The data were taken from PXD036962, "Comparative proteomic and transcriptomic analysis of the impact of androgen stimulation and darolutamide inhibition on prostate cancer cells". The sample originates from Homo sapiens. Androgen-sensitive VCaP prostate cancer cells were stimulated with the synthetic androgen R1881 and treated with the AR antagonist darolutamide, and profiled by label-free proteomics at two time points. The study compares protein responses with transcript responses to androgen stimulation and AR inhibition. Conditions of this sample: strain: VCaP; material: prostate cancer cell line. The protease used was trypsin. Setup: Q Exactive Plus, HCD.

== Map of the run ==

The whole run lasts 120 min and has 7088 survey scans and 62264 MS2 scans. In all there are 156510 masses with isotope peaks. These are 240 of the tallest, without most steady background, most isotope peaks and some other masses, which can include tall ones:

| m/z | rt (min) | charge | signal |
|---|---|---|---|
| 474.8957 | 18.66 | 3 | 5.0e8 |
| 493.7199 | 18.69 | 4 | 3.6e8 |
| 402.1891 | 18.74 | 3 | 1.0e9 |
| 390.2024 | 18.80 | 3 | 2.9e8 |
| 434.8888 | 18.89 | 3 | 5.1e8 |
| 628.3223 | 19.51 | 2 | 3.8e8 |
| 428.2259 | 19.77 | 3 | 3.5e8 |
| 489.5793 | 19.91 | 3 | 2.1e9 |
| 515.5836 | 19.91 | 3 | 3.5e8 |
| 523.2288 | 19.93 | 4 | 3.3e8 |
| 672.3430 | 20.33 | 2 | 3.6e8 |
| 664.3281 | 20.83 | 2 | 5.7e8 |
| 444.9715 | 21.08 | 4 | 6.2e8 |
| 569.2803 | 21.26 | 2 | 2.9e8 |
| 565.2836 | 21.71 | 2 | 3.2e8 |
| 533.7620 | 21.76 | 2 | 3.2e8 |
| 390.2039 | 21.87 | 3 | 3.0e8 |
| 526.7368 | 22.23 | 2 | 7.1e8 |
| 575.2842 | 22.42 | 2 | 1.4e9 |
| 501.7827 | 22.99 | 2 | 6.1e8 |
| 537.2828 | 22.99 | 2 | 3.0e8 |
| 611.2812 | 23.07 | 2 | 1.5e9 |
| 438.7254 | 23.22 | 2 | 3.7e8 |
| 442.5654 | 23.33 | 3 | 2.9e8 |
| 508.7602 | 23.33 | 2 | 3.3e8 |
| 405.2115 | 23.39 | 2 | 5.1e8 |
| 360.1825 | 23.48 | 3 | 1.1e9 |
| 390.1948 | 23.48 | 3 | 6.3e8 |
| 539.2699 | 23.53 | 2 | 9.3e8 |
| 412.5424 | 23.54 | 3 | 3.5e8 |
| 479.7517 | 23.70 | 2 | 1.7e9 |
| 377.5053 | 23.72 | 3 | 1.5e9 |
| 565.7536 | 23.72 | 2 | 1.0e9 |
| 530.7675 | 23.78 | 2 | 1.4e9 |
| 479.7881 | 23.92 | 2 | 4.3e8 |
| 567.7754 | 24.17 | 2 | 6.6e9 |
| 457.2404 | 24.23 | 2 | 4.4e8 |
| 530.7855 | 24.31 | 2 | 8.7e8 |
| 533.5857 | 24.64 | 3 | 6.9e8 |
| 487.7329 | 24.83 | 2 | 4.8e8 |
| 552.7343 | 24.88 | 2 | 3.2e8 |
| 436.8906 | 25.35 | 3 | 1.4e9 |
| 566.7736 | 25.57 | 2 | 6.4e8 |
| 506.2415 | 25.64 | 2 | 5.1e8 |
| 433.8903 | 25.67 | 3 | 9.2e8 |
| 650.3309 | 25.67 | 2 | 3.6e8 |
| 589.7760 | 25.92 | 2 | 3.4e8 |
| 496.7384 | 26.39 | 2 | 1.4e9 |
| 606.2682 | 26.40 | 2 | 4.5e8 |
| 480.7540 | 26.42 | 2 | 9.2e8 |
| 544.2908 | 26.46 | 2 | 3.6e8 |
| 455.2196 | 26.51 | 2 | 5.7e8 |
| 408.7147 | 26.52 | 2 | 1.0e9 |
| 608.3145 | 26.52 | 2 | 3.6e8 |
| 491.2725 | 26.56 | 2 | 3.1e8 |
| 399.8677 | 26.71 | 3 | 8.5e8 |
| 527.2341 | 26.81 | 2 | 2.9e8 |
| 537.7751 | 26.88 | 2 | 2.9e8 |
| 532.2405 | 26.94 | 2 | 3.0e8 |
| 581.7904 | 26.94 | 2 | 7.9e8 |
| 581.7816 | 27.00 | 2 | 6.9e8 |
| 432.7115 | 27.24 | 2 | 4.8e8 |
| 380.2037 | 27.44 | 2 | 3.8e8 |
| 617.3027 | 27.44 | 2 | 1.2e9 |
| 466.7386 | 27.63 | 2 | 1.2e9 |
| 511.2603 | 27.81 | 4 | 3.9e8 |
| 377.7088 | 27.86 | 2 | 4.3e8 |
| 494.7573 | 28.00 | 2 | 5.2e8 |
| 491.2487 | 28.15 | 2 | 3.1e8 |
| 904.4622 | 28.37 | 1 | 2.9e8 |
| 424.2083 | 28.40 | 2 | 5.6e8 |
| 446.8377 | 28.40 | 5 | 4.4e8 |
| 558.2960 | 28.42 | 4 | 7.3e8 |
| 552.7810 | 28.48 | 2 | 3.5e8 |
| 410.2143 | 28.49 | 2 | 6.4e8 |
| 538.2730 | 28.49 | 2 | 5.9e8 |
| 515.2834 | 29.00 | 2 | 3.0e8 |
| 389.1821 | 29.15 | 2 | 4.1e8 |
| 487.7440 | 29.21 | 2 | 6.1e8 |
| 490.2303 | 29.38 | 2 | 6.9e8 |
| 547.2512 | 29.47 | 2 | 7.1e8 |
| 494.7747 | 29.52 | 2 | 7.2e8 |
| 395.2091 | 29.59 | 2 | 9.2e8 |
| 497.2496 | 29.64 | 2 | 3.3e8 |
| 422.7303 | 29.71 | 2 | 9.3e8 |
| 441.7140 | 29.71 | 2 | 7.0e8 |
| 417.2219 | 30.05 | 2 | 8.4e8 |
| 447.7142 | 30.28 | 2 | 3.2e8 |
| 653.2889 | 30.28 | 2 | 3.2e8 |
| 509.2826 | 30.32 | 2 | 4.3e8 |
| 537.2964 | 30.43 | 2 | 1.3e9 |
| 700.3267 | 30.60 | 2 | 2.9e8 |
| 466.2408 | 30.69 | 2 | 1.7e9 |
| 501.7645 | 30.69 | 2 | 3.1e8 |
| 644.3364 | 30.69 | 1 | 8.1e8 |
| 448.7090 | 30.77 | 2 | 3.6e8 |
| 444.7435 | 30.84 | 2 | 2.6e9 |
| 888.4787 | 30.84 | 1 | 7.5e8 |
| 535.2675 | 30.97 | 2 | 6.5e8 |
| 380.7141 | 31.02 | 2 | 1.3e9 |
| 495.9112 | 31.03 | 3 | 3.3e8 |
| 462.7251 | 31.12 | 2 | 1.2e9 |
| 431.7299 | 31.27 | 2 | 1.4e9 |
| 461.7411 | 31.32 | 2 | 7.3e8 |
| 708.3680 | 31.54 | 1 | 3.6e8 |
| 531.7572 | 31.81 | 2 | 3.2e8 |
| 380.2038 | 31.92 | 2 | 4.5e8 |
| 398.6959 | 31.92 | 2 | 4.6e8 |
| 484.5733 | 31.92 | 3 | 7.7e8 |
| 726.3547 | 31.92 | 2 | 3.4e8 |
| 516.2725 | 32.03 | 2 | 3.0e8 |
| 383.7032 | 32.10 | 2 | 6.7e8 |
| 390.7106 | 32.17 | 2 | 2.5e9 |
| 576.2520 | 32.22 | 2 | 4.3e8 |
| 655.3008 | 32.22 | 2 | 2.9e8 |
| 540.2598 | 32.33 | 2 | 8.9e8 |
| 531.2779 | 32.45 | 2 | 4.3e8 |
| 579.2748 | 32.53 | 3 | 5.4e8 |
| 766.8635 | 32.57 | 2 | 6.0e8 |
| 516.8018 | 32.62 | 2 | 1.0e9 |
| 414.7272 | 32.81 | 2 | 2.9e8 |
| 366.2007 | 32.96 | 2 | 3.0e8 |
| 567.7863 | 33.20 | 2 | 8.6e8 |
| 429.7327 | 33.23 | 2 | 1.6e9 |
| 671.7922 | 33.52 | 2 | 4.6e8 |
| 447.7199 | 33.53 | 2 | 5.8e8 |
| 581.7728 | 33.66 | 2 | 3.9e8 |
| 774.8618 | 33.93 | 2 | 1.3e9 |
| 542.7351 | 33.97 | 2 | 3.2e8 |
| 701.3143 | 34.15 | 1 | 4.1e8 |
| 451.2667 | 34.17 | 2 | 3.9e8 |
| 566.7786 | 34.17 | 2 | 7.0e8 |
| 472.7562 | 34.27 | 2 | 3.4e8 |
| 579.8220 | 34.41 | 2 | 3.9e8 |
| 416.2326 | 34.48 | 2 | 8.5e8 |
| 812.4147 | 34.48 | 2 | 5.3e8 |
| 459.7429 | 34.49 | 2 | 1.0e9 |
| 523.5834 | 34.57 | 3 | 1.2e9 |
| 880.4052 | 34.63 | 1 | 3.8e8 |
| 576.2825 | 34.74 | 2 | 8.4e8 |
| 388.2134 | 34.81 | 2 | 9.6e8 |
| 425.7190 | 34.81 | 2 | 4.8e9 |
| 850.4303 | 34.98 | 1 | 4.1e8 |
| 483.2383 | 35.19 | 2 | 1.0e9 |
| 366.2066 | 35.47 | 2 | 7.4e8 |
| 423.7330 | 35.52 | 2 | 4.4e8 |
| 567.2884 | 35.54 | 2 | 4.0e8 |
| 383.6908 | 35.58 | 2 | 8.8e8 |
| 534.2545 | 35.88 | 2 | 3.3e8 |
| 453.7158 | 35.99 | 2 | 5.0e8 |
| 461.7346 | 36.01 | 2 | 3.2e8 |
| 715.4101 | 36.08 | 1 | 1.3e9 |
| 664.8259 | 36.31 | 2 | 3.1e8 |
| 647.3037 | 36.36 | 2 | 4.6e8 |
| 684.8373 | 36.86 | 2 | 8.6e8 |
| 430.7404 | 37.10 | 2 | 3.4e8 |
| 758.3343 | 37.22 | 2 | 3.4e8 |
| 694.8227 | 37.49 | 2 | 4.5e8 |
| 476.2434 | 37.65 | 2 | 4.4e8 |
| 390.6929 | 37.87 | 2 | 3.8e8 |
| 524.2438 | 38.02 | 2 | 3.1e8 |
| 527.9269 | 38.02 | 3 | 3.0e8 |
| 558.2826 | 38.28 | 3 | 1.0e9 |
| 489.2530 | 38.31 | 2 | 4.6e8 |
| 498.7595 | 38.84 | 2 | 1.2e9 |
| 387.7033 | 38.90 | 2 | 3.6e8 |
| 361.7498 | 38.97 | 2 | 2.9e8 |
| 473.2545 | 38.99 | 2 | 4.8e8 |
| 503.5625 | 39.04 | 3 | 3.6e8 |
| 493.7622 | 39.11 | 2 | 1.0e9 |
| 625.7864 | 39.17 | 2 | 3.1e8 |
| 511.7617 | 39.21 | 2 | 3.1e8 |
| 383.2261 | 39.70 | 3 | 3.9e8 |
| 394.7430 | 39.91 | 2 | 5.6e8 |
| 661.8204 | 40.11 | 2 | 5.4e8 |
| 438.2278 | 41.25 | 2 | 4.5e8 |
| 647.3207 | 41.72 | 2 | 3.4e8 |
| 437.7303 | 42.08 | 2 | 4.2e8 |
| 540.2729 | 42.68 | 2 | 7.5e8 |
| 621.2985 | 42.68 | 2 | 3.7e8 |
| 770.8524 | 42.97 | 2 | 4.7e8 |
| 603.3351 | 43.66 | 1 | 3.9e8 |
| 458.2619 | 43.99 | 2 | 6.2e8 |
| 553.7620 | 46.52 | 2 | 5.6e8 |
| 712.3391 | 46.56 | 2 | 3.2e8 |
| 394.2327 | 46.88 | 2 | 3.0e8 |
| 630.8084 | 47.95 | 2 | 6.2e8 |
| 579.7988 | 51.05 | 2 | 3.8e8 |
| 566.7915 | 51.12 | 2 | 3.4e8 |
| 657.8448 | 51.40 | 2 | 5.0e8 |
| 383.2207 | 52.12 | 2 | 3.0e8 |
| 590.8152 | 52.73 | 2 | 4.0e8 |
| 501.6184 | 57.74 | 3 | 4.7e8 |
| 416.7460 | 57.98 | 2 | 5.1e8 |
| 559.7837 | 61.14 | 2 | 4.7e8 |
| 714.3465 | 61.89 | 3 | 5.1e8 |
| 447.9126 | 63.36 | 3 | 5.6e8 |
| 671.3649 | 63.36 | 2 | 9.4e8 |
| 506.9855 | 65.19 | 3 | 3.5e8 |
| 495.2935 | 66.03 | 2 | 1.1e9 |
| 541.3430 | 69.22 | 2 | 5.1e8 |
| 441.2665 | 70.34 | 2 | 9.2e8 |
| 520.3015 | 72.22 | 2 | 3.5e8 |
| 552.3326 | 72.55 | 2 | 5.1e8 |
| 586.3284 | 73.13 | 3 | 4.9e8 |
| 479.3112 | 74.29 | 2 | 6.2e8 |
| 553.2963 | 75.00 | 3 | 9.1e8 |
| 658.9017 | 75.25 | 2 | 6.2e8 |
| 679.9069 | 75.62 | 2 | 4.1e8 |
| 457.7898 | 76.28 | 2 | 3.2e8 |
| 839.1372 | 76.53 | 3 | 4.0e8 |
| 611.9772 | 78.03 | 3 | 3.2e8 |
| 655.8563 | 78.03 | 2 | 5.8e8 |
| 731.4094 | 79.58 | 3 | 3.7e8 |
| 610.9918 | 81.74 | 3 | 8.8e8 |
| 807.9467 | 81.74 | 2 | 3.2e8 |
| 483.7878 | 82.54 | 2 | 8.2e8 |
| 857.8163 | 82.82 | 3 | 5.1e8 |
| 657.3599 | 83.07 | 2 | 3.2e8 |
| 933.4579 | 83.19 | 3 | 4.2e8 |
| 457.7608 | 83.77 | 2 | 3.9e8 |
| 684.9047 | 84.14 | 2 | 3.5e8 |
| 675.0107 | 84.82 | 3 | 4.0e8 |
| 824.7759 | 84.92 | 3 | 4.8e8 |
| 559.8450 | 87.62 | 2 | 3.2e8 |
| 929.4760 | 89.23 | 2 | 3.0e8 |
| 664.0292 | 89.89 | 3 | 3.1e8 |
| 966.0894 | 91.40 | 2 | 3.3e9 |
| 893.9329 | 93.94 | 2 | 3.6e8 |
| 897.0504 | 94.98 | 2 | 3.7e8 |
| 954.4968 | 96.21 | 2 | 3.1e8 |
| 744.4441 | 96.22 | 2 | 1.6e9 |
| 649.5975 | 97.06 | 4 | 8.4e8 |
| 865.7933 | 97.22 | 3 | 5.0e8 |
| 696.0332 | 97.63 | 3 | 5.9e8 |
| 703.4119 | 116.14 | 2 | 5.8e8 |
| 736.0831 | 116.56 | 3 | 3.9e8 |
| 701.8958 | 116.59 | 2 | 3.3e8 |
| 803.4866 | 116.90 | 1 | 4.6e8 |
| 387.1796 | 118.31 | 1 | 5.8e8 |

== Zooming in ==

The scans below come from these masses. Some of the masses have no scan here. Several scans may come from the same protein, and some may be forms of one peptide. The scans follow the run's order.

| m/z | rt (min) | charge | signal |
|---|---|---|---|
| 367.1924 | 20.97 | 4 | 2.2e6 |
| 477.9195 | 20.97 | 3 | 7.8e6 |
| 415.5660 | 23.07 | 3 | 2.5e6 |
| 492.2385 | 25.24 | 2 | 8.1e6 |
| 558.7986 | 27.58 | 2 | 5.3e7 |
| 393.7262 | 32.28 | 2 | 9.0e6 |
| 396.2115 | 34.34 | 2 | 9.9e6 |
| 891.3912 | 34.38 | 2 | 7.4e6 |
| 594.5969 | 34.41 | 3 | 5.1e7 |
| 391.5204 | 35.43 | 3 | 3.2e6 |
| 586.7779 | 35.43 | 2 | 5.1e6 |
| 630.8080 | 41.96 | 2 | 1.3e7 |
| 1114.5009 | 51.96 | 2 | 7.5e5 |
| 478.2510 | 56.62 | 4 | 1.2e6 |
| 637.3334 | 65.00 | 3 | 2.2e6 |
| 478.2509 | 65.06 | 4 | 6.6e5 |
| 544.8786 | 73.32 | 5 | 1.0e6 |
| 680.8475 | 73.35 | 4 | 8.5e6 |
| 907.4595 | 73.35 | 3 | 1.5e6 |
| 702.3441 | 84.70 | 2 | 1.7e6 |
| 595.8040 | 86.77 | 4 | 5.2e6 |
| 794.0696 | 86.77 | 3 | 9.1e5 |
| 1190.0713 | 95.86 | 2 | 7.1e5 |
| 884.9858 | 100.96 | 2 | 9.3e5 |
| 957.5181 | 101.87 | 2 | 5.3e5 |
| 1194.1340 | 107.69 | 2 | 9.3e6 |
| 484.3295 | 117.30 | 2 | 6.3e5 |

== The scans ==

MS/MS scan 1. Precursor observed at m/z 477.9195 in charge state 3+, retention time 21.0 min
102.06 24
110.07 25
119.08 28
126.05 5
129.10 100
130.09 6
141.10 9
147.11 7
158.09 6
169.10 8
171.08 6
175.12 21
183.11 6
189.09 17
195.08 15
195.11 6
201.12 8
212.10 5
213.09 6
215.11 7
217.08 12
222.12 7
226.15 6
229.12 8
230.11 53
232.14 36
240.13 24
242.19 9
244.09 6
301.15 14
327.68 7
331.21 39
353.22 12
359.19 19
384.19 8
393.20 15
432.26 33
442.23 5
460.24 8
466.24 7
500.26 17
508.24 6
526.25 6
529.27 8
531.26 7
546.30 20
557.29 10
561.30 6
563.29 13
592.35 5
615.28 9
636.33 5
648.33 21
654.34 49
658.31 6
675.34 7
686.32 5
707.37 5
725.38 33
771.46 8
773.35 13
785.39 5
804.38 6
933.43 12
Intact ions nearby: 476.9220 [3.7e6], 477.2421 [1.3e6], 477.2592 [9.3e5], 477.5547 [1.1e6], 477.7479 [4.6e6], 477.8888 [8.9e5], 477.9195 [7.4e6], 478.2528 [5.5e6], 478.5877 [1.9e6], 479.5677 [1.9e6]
Call: EKLKEEENTVGR
Probability: 99%
Other contenders: -
From: Fructosamine-3-kinase (FN3K, Q9H479)
Annotation: a(1) = 102.06 | y(1)-NH3 = 158.09 | y(1) = 175.12 | y(2)-NH3 = 215.11 | y(2) = 232.14 | b(2)-H2O = 240.13 | y(3) = 331.21 | b(3)-H2O = 353.22 | y(4) = 432.26 | y(5)-NH3 = 529.27 | y(9)²⁺ = 531.26 | y(5) = 546.30 | y(6)-NH3 = 658.31 | y(6) = 675.34 | y(7) = 804.38 | y(8) = 933.43
Likely also present: TQAPPTPDK (2+, m/z 477.75): y(1) = 147.11 | b(2) = 230.11 | b(3) = 301.15 | y(3) = 359.19 | y(4) = 460.24 | y(5) = 557.29 | y(6) = 654.34 | y(7) = 725.38

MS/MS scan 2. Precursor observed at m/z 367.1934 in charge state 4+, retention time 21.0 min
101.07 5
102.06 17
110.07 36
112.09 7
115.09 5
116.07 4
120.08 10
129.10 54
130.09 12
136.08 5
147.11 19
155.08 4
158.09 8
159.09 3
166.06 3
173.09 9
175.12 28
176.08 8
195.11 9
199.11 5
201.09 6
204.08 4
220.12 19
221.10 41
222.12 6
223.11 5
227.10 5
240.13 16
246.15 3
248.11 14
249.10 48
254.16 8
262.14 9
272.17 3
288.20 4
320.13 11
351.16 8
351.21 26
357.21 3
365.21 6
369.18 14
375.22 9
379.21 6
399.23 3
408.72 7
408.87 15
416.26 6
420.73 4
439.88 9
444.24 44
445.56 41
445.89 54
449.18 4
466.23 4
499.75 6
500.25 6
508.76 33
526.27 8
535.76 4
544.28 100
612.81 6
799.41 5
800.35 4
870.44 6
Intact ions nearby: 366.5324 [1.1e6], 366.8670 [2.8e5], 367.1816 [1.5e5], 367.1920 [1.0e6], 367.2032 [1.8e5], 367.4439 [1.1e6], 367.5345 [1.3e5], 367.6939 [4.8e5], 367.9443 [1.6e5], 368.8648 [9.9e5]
Call: LQHAEADREQLR
Probability: 99%
Other contenders: -
From: Ski oncogene (SKI, P12755)
Annotation: Imm-Q = 101.07 | Imm-E = 102.06 | Imm-H = 110.07 | Imm-R-NH3 = 112.09 | y(1)-NH3 = 158.09 | y(1) = 175.12 | y(2) = 288.20 | y(5)²⁺ = 351.21 | b(3) = 379.21 | y(3)-NH3 = 399.23 | y(6)²⁺ = 408.72 | y(10)³⁺ = 408.87 | y(3) = 416.26 | y(7)²⁺ = 444.24 | y(8)-H2O²⁺ = 499.75 | y(8)-H2O²⁺ 13C = 500.25 | y(8)²⁺ = 508.76 | y(9)-NH3²⁺ = 535.76 | y(9)²⁺ = 544.28 | y(10)²⁺ = 612.81 | y(6)-NH3 = 799.41 | y(7)-NH3 = 870.44

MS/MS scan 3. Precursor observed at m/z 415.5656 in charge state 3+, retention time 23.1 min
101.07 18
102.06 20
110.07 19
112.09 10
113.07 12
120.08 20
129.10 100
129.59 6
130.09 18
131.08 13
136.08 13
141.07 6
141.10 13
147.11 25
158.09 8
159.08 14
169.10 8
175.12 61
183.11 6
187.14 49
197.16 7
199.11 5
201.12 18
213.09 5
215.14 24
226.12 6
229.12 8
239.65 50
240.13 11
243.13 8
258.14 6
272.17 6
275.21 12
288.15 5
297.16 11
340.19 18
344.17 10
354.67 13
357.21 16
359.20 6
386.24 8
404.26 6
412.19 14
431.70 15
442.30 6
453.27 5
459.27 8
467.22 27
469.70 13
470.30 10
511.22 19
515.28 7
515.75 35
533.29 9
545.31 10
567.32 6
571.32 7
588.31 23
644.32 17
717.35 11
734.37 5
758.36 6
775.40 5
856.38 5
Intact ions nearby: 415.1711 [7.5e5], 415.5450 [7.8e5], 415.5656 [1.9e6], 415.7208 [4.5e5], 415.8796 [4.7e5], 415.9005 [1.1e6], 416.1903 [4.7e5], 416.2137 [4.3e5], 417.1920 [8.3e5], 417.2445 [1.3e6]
Call: KLDLNQEEKK
Probability: 99%
Other contenders: -
From: DNA repair protein XRCC1 (XRCC1, P18887)
Annotation: Imm-Q = 101.07 | Imm-E = 102.06 | y(1)-H2O = 129.10 | y(2)-NH3²⁺ = 129.59 | y(1)-NH3 = 130.09 | y(1) = 147.11 | y(4)-H2O²⁺ = 258.14 | y(2) = 275.21 | b(3)-NH3 = 340.19 | b(3) = 357.21 | y(3)-H2O = 386.24 | y(3) = 404.26 | a(4) = 442.30 | b(4)-NH3 = 453.27 | b(4) = 470.30 | y(4)-H2O = 515.28 | y(4) = 533.29 | b(5)-NH3 = 567.32 | y(5)-NH3 = 644.32 | y(6)-NH3 = 758.36 | y(6) = 775.40

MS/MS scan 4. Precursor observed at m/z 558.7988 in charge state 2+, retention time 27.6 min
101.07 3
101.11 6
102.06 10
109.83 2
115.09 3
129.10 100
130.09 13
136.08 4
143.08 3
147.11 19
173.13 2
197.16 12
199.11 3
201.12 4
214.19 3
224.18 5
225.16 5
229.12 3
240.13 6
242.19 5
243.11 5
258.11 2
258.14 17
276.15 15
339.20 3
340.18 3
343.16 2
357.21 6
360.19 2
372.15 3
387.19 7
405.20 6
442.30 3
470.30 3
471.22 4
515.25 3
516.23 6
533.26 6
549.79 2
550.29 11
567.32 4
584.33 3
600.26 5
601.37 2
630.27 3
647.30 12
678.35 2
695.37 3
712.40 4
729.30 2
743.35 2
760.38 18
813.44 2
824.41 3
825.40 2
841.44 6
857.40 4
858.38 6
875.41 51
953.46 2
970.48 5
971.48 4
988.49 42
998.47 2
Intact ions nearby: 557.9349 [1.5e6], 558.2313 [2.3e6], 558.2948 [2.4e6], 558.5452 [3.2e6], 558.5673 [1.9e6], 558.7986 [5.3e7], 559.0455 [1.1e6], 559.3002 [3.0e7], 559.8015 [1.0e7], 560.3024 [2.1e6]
Against scan 3, this peptide measures about 128.09 Da lighter. Recurring here: that scan's b(3), b(4) and y(1). Moved by the same mass: scan 3's y(4) to 405.20 (y(3) here), y(6) to 647.30 (y(5) here).
Call: KLDLNQEEK
Probability: 99%
Other contenders: -
From: DNA repair protein XRCC1 (XRCC1, P18887)
Annotation: Imm-Q = 101.07 | a(1) = 101.11 | Imm-E = 102.06 | y(1)-H2O = 129.10 | y(1)-NH3 = 130.09 | y(1) = 147.11 | internal-LD-CO = 201.12 | a(2) = 214.19 | b(2)-H2O = 224.18 | b(2)-NH3 = 225.16 | internal-LD = 229.12 | b(2) = 242.19 | internal-NQ = 243.11 | internal-QE = 258.11 | y(2)-H2O = 258.14 | y(2) = 276.15 | b(3)-H2O = 339.20 | b(3)-NH3 = 340.18 | internal-DLN = 343.16 | b(3) = 357.21 | internal-NQE = 372.15 | y(3)-H2O = 387.19 | y(3) = 405.20 | a(4) = 442.30 | b(4) = 470.30 | internal-DLNQ = 471.22 | y(4)-H2O = 515.25 | y(4)-NH3 = 516.23 | y(4) = 533.26 | p-H2O²⁺ = 549.79 | p-NH3²⁺ = 550.29 | b(5)-NH3 = 567.32 | y(5)-NH3 = 630.27 | y(5) = 647.30 | b(6)-NH3 = 695.37 | b(6) = 712.40 | y(6)-NH3 = 743.35 | y(6) = 760.38 | b(7)-NH3 = 824.41 | b(7) = 841.44 | y(7)-H2O = 857.40 | y(7)-NH3 = 858.38 | y(7) = 875.41 | b(8)-NH3 = 953.46 | b(8) = 970.48 | y(8)-NH3 = 971.48 | y(8) = 988.49

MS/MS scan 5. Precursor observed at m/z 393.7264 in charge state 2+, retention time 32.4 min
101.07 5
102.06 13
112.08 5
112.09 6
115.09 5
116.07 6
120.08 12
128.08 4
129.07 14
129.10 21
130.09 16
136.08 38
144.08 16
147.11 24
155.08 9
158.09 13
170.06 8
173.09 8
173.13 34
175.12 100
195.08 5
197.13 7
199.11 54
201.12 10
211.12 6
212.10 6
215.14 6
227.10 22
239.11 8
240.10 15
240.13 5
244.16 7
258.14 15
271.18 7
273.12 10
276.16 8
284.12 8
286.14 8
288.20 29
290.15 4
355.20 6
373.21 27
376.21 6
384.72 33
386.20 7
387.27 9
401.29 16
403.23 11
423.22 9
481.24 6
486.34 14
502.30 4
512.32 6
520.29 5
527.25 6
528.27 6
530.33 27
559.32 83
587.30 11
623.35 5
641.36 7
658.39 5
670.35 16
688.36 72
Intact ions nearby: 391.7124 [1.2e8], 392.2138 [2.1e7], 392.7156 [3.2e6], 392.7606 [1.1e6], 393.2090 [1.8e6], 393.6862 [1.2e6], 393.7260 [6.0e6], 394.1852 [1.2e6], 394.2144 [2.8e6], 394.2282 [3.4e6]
Call: GAQELIR
Probability: 90%
Other contenders: NGEVVLR, probability 5%
More than one peptide fits the precursor and some of the fragments.
Annotation (best match): a(2) = 101.07 | Imm-E = 102.06 | Imm-R-NH3 = 112.09 | b(2) = 129.07 | y(1)-NH3 = 158.09 | y(1) = 175.12 | b(3)-H2O = 239.11 | b(3)-NH3 = 240.10 | y(2)-NH3 = 271.18 | y(2) = 288.20 | p-H2O²⁺ = 384.72 | y(3) = 401.29 | b(5)-H2O = 481.24 | y(4)-H2O = 512.32 | y(4) = 530.33 | y(5)-NH3 = 641.36 | y(5) = 658.39

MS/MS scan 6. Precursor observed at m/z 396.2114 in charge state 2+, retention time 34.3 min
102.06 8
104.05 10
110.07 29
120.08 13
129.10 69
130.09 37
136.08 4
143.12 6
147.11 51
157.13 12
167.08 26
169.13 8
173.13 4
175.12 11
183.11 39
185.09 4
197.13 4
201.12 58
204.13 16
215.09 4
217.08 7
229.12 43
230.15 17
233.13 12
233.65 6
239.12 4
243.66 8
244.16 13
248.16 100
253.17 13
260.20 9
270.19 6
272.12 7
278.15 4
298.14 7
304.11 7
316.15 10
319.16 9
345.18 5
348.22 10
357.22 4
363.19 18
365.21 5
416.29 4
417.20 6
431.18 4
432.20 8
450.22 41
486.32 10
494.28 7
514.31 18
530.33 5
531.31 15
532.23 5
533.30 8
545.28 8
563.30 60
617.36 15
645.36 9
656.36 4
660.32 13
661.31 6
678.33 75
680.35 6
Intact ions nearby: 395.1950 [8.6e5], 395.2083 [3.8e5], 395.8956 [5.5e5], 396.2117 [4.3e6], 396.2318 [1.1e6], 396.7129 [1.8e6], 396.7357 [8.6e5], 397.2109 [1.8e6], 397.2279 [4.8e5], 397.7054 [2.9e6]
Call: LDLSDTK
Probability: 99%
Other contenders: -
From: Retinol dehydrogenase 11 (RDH11, Q8TC12) (or a close relative)
Annotation: y(1)-H2O = 129.10 | y(1)-NH3 = 130.09 | y(1) = 147.11 | a(2) = 201.12 | internal-DT = 217.08 | b(2) = 229.12 | y(2)-H2O = 230.15 | y(2) = 248.16 | internal-DLS-H2O = 298.14 | internal-SDT = 304.11 | internal-DLS = 316.15 | y(3)-H2O = 345.18 | y(3) = 363.19 | internal-LSDT = 417.20 | internal-DLSD = 431.18 | y(4) = 450.22 | y(5) = 563.30 | y(6)-H2O = 660.32 | y(6) = 678.33

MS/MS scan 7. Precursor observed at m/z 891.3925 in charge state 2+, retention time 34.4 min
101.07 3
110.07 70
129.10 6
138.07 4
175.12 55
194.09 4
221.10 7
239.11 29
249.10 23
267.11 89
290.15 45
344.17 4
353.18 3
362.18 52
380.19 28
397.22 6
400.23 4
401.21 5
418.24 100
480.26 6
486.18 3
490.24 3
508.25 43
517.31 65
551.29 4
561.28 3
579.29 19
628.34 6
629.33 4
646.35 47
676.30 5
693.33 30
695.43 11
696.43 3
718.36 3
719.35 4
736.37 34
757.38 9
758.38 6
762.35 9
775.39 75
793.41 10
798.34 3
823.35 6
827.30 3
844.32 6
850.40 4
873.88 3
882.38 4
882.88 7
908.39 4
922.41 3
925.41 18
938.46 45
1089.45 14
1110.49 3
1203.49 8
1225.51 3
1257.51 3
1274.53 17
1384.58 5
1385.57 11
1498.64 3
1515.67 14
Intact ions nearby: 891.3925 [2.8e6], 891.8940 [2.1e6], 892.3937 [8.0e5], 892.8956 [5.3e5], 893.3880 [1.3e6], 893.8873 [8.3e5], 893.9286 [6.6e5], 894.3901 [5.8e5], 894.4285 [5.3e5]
Call: VSPSDADSTVSEESSER
Probability: 90%
Other contenders: -
From: UPF0606 protein KIAA1549 (KIAA1549, Q9HCM3)
Annotation: y(1) = 175.12 | b(4)-H2O = 353.18 | y(15)²⁺ = 798.34 | y(7) = 823.35 | p-H2O²⁺ = 882.38 | p-NH3²⁺ = 882.88 | y(8) = 922.41 | y(10) = 1110.49 | y(11) = 1225.51 | y(14) = 1498.64

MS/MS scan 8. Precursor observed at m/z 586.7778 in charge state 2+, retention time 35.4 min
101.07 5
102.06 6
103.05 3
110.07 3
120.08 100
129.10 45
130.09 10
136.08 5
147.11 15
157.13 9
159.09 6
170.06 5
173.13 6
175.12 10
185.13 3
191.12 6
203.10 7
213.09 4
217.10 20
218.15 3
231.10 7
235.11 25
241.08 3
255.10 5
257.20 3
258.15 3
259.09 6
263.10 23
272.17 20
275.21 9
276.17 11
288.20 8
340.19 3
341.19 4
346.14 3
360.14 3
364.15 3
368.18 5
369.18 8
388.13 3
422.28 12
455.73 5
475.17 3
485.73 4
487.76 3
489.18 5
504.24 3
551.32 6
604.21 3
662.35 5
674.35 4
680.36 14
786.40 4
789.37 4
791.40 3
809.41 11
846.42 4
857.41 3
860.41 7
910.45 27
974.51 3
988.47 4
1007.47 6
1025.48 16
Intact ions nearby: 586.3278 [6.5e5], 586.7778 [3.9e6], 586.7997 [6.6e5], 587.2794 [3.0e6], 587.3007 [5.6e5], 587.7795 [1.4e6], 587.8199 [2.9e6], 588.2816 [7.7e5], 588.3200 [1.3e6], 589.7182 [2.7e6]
Call: FDTEEEFKK
Probability: 99%
Other contenders: -
From: Arginine--tRNA ligase, cytoplasmic (RARS1, P54136)
Annotation: Imm-E = 102.06 | Imm-F = 120.08 | y(1)-H2O = 129.10 | y(1)-NH3 = 130.09 | y(1) = 147.11 | internal-TE-CO = 203.10 | internal-TE-H2O = 213.09 | internal-TE = 231.10 | a(2) = 235.11 | internal-EE-H2O = 241.08 | y(2)-H2O = 257.20 | internal-EE = 259.09 | b(2) = 263.10 | y(2) = 275.21 | internal-FK = 276.17 | b(3)-H2O = 346.14 | internal-TEE = 360.14 | b(3) = 364.15 | internal-EEE = 388.13 | y(3) = 422.28 | y(7)²⁺ = 455.73 | internal-TEEE = 489.18 | y(8)-H2O²⁺ = 504.24 | y(4) = 551.32 | y(5)-H2O = 662.35 | y(5) = 680.36 | y(6)-H2O = 791.40 | y(6) = 809.41 | y(7) = 910.45 | y(8)-H2O = 1007.47 | y(8) = 1025.48

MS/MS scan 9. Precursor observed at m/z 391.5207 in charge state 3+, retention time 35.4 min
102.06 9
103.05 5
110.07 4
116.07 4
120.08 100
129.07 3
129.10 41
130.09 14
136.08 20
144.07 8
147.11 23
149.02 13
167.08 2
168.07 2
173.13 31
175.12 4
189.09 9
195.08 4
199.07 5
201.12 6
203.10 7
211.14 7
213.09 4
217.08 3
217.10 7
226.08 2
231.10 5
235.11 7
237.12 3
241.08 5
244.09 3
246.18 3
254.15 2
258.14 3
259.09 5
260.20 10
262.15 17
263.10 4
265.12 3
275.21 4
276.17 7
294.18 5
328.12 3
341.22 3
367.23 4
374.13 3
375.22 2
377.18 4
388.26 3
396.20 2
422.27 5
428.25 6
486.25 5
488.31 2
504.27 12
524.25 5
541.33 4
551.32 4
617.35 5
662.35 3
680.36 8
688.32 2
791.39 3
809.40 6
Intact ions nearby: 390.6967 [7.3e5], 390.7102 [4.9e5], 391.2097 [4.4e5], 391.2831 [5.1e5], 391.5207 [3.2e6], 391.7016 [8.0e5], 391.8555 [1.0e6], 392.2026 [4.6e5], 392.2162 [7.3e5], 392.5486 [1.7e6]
Same neutral mass as scan 8, at another charge and at about the same time. The peaks in common include scan 8's b(2), y(1), y(2), y(3), y(4), y(5) and y(6).
Call: FDTEEEFKK
Probability: 99%
Other contenders: -
From: Arginine--tRNA ligase, cytoplasmic (RARS1, P54136)
Annotation: Imm-E = 102.06 | Imm-F = 120.08 | y(1)-H2O = 129.10 | y(1)-NH3 = 130.09 | y(1) = 147.11 | a(2) = 235.11 | b(2) = 263.10 | y(2) = 275.21 | y(6)-H2O²⁺ = 396.20 | y(3) = 422.27 | y(4) = 551.32 | y(5)-H2O = 662.35 | y(5) = 680.36 | y(6)-H2O = 791.39 | y(6) = 809.40

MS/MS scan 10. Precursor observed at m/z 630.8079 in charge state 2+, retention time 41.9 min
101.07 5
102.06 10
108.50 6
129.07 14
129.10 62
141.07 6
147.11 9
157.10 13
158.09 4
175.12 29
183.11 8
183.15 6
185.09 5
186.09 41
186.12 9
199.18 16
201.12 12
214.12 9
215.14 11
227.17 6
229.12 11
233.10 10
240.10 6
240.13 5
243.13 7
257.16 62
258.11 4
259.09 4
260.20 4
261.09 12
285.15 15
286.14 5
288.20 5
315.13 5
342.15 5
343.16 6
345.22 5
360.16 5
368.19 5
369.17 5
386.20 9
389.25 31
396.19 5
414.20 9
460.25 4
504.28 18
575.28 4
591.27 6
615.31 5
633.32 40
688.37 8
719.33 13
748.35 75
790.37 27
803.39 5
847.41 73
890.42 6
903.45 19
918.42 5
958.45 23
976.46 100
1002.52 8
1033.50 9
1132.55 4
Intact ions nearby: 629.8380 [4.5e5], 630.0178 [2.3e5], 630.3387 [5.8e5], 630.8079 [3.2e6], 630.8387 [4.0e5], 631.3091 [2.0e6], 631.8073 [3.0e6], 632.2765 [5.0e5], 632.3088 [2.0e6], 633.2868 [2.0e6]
Call: AGGVEVDEDTIR
Probability: 99%
Other contenders: -
From: Heparan-sulfate 6-O-sulfotransferase 1 (HS6ST1, O60243)
Annotation: a(2) = 101.07 | Imm-E = 102.06 | b(2) = 129.07 | internal-GV-CO = 129.10 | internal-GV = 157.10 | a(3) = 158.09 | y(1) = 175.12 | b(3) = 186.09 | internal-VE-CO = 201.12 | internal-GGV = 214.12 | internal-TI = 215.14 | internal-VE = 229.12 | a(4) = 257.16 | b(4) = 285.15 | internal-GVE = 286.14 | y(2) = 288.20 | internal-GGVE = 343.16 | a(5) = 386.20 | y(3) = 389.25 | b(5)-H2O = 396.19 | b(5) = 414.20 | y(4) = 504.28 | y(5)-H2O = 615.31 | y(5) = 633.32 | y(6) = 748.35 | y(7) = 847.41 | y(8)-H2O = 958.45 | y(8) = 976.46 | y(10) = 1132.55

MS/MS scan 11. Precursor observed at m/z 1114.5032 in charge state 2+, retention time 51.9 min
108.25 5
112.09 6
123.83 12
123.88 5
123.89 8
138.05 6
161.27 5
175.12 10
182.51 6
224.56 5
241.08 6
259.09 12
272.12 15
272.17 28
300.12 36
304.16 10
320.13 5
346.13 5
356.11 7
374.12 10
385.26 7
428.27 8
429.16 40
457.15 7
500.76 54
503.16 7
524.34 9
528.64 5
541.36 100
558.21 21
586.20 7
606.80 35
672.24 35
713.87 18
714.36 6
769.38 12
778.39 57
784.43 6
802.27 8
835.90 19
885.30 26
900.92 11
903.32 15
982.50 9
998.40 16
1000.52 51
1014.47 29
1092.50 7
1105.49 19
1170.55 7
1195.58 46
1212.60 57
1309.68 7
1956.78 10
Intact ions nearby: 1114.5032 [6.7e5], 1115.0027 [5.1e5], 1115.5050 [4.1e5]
Call: [+27.9949]-GDVEEDETIPDSEQDIRPR
Probability: 85%
Other contenders: other, probability 15%
From: Transportin-1 (TNPO1, Q92973)
Annotation: Imm-R-NH3 = 112.09 | y(1) = 175.12 | internal-EE-H2O = 241.08 | internal-EE = 259.09 | a(3) = 272.12 | y(2) = 272.17 | b(3) = 300.12 | internal-DET = 346.13 | internal-EED-H2O = 356.11 | internal-EED = 374.12 | y(3) = 428.27 | b(4) = 429.16 | internal-EEDE = 503.16 | y(4)-NH3 = 524.34 | y(4) = 541.36 | b(5) = 558.21 | y(10)²⁺ = 606.80 | internal-PDSEQD = 672.24 | y(12)²⁺ = 713.87 | y(13)-H2O²⁺ = 769.38 | y(13)²⁺ = 778.39 | y(6) = 784.43 | b(7) = 802.27 | y(14)²⁺ = 835.90 | b(8)-H2O = 885.30 | b(8) = 903.32 | y(8)-H2O = 982.50 | b(9)-H2O = 998.40 | y(8) = 1000.52 | y(17)²⁺ = 1014.47 | p-H2O²⁺ = 1105.49 | y(10)-NH3 = 1195.58 | y(10) = 1212.60

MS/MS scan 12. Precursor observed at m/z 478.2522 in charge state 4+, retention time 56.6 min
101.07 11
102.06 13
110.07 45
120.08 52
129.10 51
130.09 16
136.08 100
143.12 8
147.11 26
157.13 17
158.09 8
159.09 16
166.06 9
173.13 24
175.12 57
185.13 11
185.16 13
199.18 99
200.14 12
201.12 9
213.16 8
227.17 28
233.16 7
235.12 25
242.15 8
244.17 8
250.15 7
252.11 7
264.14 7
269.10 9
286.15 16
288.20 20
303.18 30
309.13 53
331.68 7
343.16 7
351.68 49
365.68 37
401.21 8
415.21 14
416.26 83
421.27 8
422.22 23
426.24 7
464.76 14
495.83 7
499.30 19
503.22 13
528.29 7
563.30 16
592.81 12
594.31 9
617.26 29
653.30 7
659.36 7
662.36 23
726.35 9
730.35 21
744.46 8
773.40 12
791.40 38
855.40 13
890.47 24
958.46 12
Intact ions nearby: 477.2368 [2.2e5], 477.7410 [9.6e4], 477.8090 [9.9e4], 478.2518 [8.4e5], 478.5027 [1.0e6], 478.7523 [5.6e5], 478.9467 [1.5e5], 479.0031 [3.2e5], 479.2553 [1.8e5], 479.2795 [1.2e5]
Call: LLPHMHNIVEYM[+15.9949]LQR
Probability: 99%
Other contenders: -
From: Transportin-1 (TNPO1, Q92973)
Annotation: Imm-Q = 101.07 | Imm-E = 102.06 | Imm-H = 110.07 | Imm-Y = 136.08 | y(1)-NH3 = 158.09 | y(1) = 175.12 | a(2) = 199.18 | b(2) = 227.17 | y(2)-NH3 = 286.15 | y(2) = 303.18 | y(3) = 416.26 | b(7)²⁺ = 422.22 | y(4)-CH4SO = 499.30 | internal-PHMH = 503.22 | b(9)²⁺ = 528.29 | y(4) = 563.30 | b(10)²⁺ = 592.81 | internal-PHMHN = 617.26 | y(5)-CH4SO = 662.36 | y(5) = 726.35 | internal-PHMHNI = 730.35 | y(6)-CH4SO = 791.40 | y(6) = 855.40 | y(7)-CH4SO = 890.47

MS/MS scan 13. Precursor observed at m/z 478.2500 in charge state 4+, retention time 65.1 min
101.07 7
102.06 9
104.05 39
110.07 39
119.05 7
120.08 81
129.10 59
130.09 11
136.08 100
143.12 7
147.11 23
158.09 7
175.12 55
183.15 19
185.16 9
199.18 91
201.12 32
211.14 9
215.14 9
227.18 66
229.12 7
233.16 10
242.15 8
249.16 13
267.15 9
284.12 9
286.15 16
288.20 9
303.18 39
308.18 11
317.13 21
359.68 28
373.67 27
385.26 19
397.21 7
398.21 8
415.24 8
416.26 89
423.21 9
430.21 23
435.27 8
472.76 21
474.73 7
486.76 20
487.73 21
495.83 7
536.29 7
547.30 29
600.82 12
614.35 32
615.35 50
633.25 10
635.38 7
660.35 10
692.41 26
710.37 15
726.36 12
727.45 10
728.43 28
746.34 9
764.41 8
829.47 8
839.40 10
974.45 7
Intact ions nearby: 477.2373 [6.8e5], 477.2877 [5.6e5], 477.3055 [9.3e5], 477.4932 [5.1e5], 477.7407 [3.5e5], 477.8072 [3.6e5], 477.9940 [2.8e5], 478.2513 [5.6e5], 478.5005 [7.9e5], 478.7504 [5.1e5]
The same precursor as scan 12, but 8 min later. A modification may sit on another residue here, which would move the fragments between the two sites. Shared peaks include scan 12's b(2), y(1), y(2) and y(3).
Call: LLPHM[+15.9949]HNIVEYMLQR
Probability: 99%
Other contenders: -
From: Transportin-1 (TNPO1, Q92973)
Annotation: Imm-Q = 101.07 | Imm-E = 102.06 | Imm-M = 104.05 | Imm-H = 110.07 | Imm-Y = 136.08 | y(1)-NH3 = 158.09 | y(1) = 175.12 | internal-LP-CO = 183.15 | a(2) = 199.18 | internal-VE-CO = 201.12 | internal-LP = 211.14 | b(2) = 227.18 | internal-VE = 229.12 | internal-LQ = 242.15 | y(2)-NH3 = 286.15 | y(2) = 303.18 | y(3) = 416.26 | b(7)²⁺ = 430.21 | b(8)²⁺ = 486.76 | b(9)²⁺ = 536.29 | y(4) = 547.30 | b(10)²⁺ = 600.82 | internal-PHM[+15.9949]HN = 633.25 | y(5) = 710.37 | internal-PHM[+15.9949]HNI = 746.34 | y(6) = 839.40

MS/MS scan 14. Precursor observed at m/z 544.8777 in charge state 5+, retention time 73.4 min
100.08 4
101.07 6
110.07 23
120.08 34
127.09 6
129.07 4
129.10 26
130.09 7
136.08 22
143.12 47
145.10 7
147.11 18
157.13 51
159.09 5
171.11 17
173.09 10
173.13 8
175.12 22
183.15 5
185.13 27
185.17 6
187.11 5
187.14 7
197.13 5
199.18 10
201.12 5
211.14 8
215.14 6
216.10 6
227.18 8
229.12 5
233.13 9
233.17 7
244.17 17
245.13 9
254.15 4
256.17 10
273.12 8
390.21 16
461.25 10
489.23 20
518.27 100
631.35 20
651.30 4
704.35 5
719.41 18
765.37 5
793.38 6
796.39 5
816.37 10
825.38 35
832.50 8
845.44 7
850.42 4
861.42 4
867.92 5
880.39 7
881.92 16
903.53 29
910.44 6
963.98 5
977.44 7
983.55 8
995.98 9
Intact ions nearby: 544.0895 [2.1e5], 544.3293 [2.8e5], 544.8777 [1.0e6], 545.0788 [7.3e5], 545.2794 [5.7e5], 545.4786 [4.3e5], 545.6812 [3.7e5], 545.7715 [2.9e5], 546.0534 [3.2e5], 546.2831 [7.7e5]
Call: ATVTQM[+15.9949]EHHHLFSNILDVLGASQR
Probability: 90%
Other contenders: -
From: Rho guanine nucleotide exchange factor 16 (ARHGEF16, Q5VV41)
Annotation: Imm-Q = 101.07 | Imm-H = 110.07 | Imm-F = 120.08 | internal-GA = 129.07 | internal-LG-CO = 143.12 | a(2) = 145.10 | internal-LG = 171.11 | b(2) = 173.09 | internal-TV-CO = 173.13 | y(1) = 175.12 | internal-IL-CO = 199.18 | internal-TV = 201.12 | internal-SQ = 216.10 | internal-IL = 227.18 | internal-LD = 229.12 | a(3) = 244.17 | b(3)-H2O = 254.15 | y(3) = 390.21 | y(4) = 461.25 | y(5) = 518.27 | y(6) = 631.35 | b(11)²⁺ = 651.30 | b(14)-H2O²⁺ = 816.37 | b(14)²⁺ = 825.38 | y(8) = 845.44 | b(15)²⁺ = 881.92 | b(17)²⁺ = 995.98

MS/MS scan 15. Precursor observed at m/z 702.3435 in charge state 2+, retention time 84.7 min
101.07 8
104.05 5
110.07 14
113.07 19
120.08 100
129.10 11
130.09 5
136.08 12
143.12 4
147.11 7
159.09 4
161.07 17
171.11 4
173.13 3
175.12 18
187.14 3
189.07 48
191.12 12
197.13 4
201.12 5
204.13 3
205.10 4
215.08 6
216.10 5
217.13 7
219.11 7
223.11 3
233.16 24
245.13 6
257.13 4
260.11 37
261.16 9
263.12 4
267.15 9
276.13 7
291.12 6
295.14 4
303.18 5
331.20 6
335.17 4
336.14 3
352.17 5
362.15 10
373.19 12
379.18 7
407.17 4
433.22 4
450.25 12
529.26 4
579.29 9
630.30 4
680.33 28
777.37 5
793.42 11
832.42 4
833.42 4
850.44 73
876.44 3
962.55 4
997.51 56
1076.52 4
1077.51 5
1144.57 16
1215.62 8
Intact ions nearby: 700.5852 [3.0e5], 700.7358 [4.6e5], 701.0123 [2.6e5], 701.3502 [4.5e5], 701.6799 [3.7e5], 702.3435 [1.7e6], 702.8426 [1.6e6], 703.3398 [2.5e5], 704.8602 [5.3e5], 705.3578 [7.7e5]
Call: GMAFFGLTEFQR
Probability: 99%
Other contenders: -
From: Heparan-sulfate 6-O-sulfotransferase 1 (HS6ST1, O60243)
Annotation: Imm-Q = 101.07 | Imm-M = 104.05 | Imm-F = 120.08 | internal-GL-CO = 143.12 | a(2) = 161.07 | internal-GL = 171.11 | y(1) = 175.12 | b(2) = 189.07 | internal-AF-CO = 191.12 | internal-FG = 205.10 | internal-AF = 219.11 | b(3) = 260.11 | internal-FF-CO = 267.15 | internal-FQ = 276.13 | internal-FF = 295.14 | y(2) = 303.18 | internal-FFG = 352.17 | y(3)-NH3 = 433.22 | y(3) = 450.25 | y(4) = 579.29 | y(5) = 680.33 | y(6) = 793.42 | y(7)-H2O = 832.42 | y(7)-NH3 = 833.42 | y(7) = 850.44 | y(8) = 997.51 | y(9) = 1144.57 | y(10) = 1215.62

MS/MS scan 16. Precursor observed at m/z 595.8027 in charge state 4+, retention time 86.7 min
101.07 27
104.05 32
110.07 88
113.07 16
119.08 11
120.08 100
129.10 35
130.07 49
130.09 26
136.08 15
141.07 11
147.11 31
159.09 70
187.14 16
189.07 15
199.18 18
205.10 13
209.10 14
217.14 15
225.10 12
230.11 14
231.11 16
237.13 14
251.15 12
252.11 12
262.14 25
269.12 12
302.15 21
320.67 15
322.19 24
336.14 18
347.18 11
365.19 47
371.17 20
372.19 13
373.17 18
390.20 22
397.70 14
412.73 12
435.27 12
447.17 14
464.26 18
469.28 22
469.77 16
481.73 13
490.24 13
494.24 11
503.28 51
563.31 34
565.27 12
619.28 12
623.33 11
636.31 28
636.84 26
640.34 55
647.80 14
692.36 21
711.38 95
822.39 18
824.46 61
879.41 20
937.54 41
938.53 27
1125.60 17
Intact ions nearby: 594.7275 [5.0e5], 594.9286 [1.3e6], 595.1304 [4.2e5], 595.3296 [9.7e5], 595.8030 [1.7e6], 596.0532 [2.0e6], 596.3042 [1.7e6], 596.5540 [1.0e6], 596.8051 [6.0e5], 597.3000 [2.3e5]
Call: LNHVGDWGTQFGMLIAHLQDK
Probability: 99%
Other contenders: -
From: Arginine--tRNA ligase, cytoplasmic (RARS1, P54136)
Annotation: Imm-Q = 101.07 | Imm-M = 104.05 | Imm-H = 110.07 | Imm-F = 120.08 | y(1)-H2O = 129.10 | y(1)-NH3 = 130.09 | y(1) = 147.11 | Imm-W = 159.09 | internal-GM = 189.07 | internal-FG = 205.10 | internal-AH = 209.10 | internal-TQ = 230.11 | internal-HV = 237.13 | internal-HL = 251.15 | internal-NH = 252.11 | y(2) = 262.14 | internal-GML = 302.15 | y(5)²⁺ = 320.67 | internal-IAH = 322.19 | internal-FGM = 336.14 | b(3)-H2O = 347.18 | b(3) = 365.19 | y(3)-H2O = 372.19 | y(3)-NH3 = 373.17 | y(3) = 390.20 | y(7)²⁺ = 412.73 | internal-LIAH = 435.27 | b(4) = 464.26 | y(8)²⁺ = 469.28 | b(9)-H2O²⁺ = 481.73 | internal-HLQD = 494.24 | y(4) = 503.28 | y(10)²⁺ = 563.31 | b(6)-NH3 = 619.28 | b(6) = 636.31 | y(11)²⁺ = 636.84 | y(5) = 640.34 | b(12)-H2O²⁺ = 647.80 | y(12)-NH3²⁺ = 692.36 | y(6) = 711.38 | b(7) = 822.39 | y(7) = 824.46 | b(8) = 879.41 | y(8) = 937.54 | y(10) = 1125.60

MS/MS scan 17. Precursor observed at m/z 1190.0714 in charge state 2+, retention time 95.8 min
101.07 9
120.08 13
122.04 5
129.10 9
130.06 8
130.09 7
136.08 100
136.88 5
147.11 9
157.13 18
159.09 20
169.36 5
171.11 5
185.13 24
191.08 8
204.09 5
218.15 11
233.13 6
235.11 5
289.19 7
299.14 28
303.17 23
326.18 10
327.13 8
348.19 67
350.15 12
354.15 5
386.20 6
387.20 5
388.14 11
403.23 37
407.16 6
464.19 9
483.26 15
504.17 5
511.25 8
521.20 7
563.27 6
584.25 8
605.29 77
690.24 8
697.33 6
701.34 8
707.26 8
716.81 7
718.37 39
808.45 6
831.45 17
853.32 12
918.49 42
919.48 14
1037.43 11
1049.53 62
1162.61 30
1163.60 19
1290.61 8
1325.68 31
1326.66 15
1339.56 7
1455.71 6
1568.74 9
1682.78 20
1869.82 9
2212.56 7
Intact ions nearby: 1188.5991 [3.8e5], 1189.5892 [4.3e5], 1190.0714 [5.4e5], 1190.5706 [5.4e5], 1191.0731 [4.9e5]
Call: ALYYWNNEYIMSLISDNAAK
Probability: 99%
Other contenders: -
From: Serine/threonine-protein phosphatase 2A 56 kDa regulatory subunit gamma isoform (PPP2R5C, Q13362)
Annotation: y(1)-H2O = 129.10 | y(1)-NH3 = 130.09 | Imm-Y = 136.08 | y(1) = 147.11 | a(2) = 157.13 | Imm-W = 159.09 | b(2) = 185.13 | y(2) = 218.15 | y(3) = 289.19 | internal-YY-CO = 299.14 | internal-YY = 327.13 | b(3) = 348.19 | internal-YW = 350.15 | y(4)-NH3 = 386.20 | internal-SDNA = 388.14 | y(4) = 403.23 | internal-NEY = 407.16 | internal-YWN = 464.19 | a(4) = 483.26 | b(4) = 511.25 | internal-NNEY = 521.20 | y(6) = 605.29 | b(5) = 697.33 | y(7)-NH3 = 701.34 | y(7) = 718.37 | y(8) = 831.45 | y(9) = 918.49 | b(8)-NH3 = 1037.43 | y(10) = 1049.53 | y(11) = 1162.61 | y(12) = 1325.68

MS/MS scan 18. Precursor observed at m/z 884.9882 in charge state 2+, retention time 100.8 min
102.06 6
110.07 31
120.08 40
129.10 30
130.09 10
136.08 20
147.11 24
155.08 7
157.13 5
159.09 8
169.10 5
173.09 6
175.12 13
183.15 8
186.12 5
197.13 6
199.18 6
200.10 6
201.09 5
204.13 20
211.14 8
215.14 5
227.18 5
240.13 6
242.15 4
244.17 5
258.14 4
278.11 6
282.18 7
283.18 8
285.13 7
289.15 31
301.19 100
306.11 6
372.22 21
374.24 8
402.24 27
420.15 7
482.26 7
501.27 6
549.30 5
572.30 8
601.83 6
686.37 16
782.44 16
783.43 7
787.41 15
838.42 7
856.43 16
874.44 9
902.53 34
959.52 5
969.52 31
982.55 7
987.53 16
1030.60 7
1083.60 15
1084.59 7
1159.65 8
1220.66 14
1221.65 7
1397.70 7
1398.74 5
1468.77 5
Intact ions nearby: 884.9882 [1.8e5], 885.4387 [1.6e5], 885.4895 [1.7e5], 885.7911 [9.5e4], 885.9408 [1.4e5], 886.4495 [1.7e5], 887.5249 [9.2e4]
Call: [+27.9949]-LFLFHTSLPIAEAPGK
Probability: 90%
Other contenders: -
From: Protein transport protein Sec24C (SEC24C, P53992)
Annotation: Imm-E = 102.06 | Imm-H = 110.07 | Imm-F = 120.08 | y(1)-H2O = 129.10 | y(1)-NH3 = 130.09 | y(1) = 147.11 | internal-PG = 155.08 | internal-AP = 169.10 | internal-AE-CO = 173.09 | internal-LP-CO = 183.15 | y(2)-H2O = 186.12 | internal-AE = 201.09 | y(2) = 204.13 | internal-LP = 211.14 | internal-PIA = 282.18 | y(3)-H2O = 283.18 | internal-FH = 285.13 | b(2) = 289.15 | y(3) = 301.19 | y(4) = 372.22 | a(3) = 374.24 | b(3) = 402.24 | internal-PIAEA = 482.26 | y(5) = 501.27 | b(4) = 549.30 | y(6) = 572.30 | y(12)-H2O²⁺ = 601.83 | b(5) = 686.37 | y(8) = 782.44 | b(6) = 787.41 | b(7)-H2O = 856.43 | b(7) = 874.44 | b(8)-H2O = 969.52 | y(10) = 982.55 | b(8) = 987.53 | y(11) = 1083.60 | b(9) = 1084.59 | y(12) = 1220.66 | b(13) = 1468.77

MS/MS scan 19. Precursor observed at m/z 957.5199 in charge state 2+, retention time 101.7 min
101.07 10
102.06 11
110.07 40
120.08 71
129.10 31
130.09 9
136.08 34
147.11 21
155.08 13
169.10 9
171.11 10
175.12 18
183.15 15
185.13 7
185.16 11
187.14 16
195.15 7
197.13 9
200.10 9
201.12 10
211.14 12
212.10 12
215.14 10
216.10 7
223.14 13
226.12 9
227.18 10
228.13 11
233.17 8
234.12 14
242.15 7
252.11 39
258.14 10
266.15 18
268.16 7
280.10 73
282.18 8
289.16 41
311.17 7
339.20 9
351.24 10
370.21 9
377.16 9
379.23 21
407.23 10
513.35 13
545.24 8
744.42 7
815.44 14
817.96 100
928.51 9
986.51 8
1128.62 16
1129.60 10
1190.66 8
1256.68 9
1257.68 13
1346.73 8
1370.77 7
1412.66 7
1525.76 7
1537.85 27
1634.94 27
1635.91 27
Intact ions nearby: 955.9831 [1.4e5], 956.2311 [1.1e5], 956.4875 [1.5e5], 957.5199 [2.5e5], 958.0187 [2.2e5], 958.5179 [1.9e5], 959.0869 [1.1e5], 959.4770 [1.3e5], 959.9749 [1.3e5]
Call: [+27.9949]-GGHPPAIQSLINLLADNR
Probability: 75%
Other contenders: other, probability 25%
From: Nuclear receptor coactivator 5 (NCOA5, Q9HCD5), if the peptide is right
Annotation: Imm-Q = 101.07 | Imm-H = 110.07 | internal-PA = 169.10 | y(1) = 175.12 | internal-AI = 185.13 | internal-SL = 201.12 | internal-QS = 216.10 | internal-LI = 227.18 | internal-IN = 228.13 | internal-IQ = 242.15 | a(3) = 252.11 | internal-PPA = 266.15 | b(3) = 280.10 | internal-PAI = 282.18 | y(2) = 289.16 | b(4) = 377.16 | internal-PPAI = 379.23 | b(6) = 545.24 | y(7) = 815.44 | y(15)²⁺ = 817.96 | y(8) = 928.51 | b(10) = 986.51 | y(10) = 1128.62 | y(11) = 1256.68 | y(11) 13C = 1257.68 | y(14) = 1537.85 | y(15) = 1634.94

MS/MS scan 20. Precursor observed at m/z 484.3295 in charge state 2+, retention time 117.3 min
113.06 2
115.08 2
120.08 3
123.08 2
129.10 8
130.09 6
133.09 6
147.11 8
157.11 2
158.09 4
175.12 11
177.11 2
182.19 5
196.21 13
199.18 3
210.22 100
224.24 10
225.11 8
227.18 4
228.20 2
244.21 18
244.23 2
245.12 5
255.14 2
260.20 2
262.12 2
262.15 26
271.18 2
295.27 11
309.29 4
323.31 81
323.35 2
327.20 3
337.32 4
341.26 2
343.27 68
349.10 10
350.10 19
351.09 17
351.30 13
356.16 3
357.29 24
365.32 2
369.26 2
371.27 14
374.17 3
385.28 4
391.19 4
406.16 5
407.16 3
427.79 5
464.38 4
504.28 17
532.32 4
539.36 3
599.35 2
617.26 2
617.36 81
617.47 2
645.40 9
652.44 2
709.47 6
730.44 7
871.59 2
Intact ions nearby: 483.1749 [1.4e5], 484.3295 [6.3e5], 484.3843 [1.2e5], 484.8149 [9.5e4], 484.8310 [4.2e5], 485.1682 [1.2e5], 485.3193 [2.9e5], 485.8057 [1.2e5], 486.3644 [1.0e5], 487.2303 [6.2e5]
Call: no peptide assigned

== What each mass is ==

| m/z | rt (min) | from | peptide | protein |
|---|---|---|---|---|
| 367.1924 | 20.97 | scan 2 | LQHAEADREQLR | SKI |
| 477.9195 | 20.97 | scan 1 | EKLKEEENTVGR | FN3K |
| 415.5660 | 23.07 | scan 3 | KLDLNQEEKK | XRCC1 |
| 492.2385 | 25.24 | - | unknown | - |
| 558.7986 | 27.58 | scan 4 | KLDLNQEEK | XRCC1 |
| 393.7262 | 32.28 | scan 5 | GAQELIR | - |
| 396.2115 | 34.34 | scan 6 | LDLSDTK | RDH11 (or a close relative) |
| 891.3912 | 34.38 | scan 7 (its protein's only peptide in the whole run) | VSPSDADSTVSEESSER | KIAA1549 (rests on one peptide) |
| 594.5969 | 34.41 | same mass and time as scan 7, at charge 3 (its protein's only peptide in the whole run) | VSPSDADSTVSEESSER | KIAA1549 (rests on one peptide) |
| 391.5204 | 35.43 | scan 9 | FDTEEEFKK | RARS1 |
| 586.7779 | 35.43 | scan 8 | FDTEEEFKK | RARS1 |
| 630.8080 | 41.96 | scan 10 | AGGVEVDEDTIR | HS6ST1 |
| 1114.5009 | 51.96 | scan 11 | [+27.9949]-GDVEEDETIPDSEQDIRPR | TNPO1 |
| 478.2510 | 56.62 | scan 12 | LLPHMHNIVEYM[+15.9949]LQR | TNPO1 |
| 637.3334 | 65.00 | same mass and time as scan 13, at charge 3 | LLPHM[+15.9949]HNIVEYMLQR | TNPO1 |
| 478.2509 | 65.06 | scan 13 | LLPHM[+15.9949]HNIVEYMLQR | TNPO1 |
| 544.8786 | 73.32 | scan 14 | ATVTQM[+15.9949]EHHHLFSNILDVLGASQR | ARHGEF16 |
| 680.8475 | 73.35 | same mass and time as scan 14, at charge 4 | ATVTQM[+15.9949]EHHHLFSNILDVLGASQR | ARHGEF16 |
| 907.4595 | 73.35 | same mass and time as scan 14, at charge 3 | ATVTQM[+15.9949]EHHHLFSNILDVLGASQR | ARHGEF16 |
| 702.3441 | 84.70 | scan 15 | GMAFFGLTEFQR | HS6ST1 |
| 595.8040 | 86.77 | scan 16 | LNHVGDWGTQFGMLIAHLQDK | RARS1 |
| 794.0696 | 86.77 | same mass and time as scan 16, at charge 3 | LNHVGDWGTQFGMLIAHLQDK | RARS1 |
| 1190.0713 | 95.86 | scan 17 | ALYYWNNEYIMSLISDNAAK | PPP2R5C |
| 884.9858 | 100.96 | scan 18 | [+27.9949]-LFLFHTSLPIAEAPGK | SEC24C |
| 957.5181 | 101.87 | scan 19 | [+27.9949]-GGHPPAIQSLINLLADNR (uncertain) | NCOA5, if the peptide is right |
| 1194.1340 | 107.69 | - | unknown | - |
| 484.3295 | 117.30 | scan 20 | unknown | - |

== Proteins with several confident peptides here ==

- Scans 3 and 4: 2 peptides of DNA repair protein XRCC1 (XRCC1, P18887). These scans cover residues 247-256 of its 633 residues.
- Scans 8, 9 and 16: 2 peptides of Arginine--tRNA ligase, cytoplasmic (RARS1, P54136). These scans cover residues 235-255 and 280-288 of its 660 residues.
- Scans 10 and 15: 2 peptides of Heparan-sulfate 6-O-sulfotransferase 1 (HS6ST1, O60243). These scans cover residues 287-298 and 324-335 of its 411 residues.
- Scans 11, 12 and 13: 2 peptides of Transportin-1 (TNPO1, Q92973). These scans cover residues 258-272 and 328-346 of its 898 residues.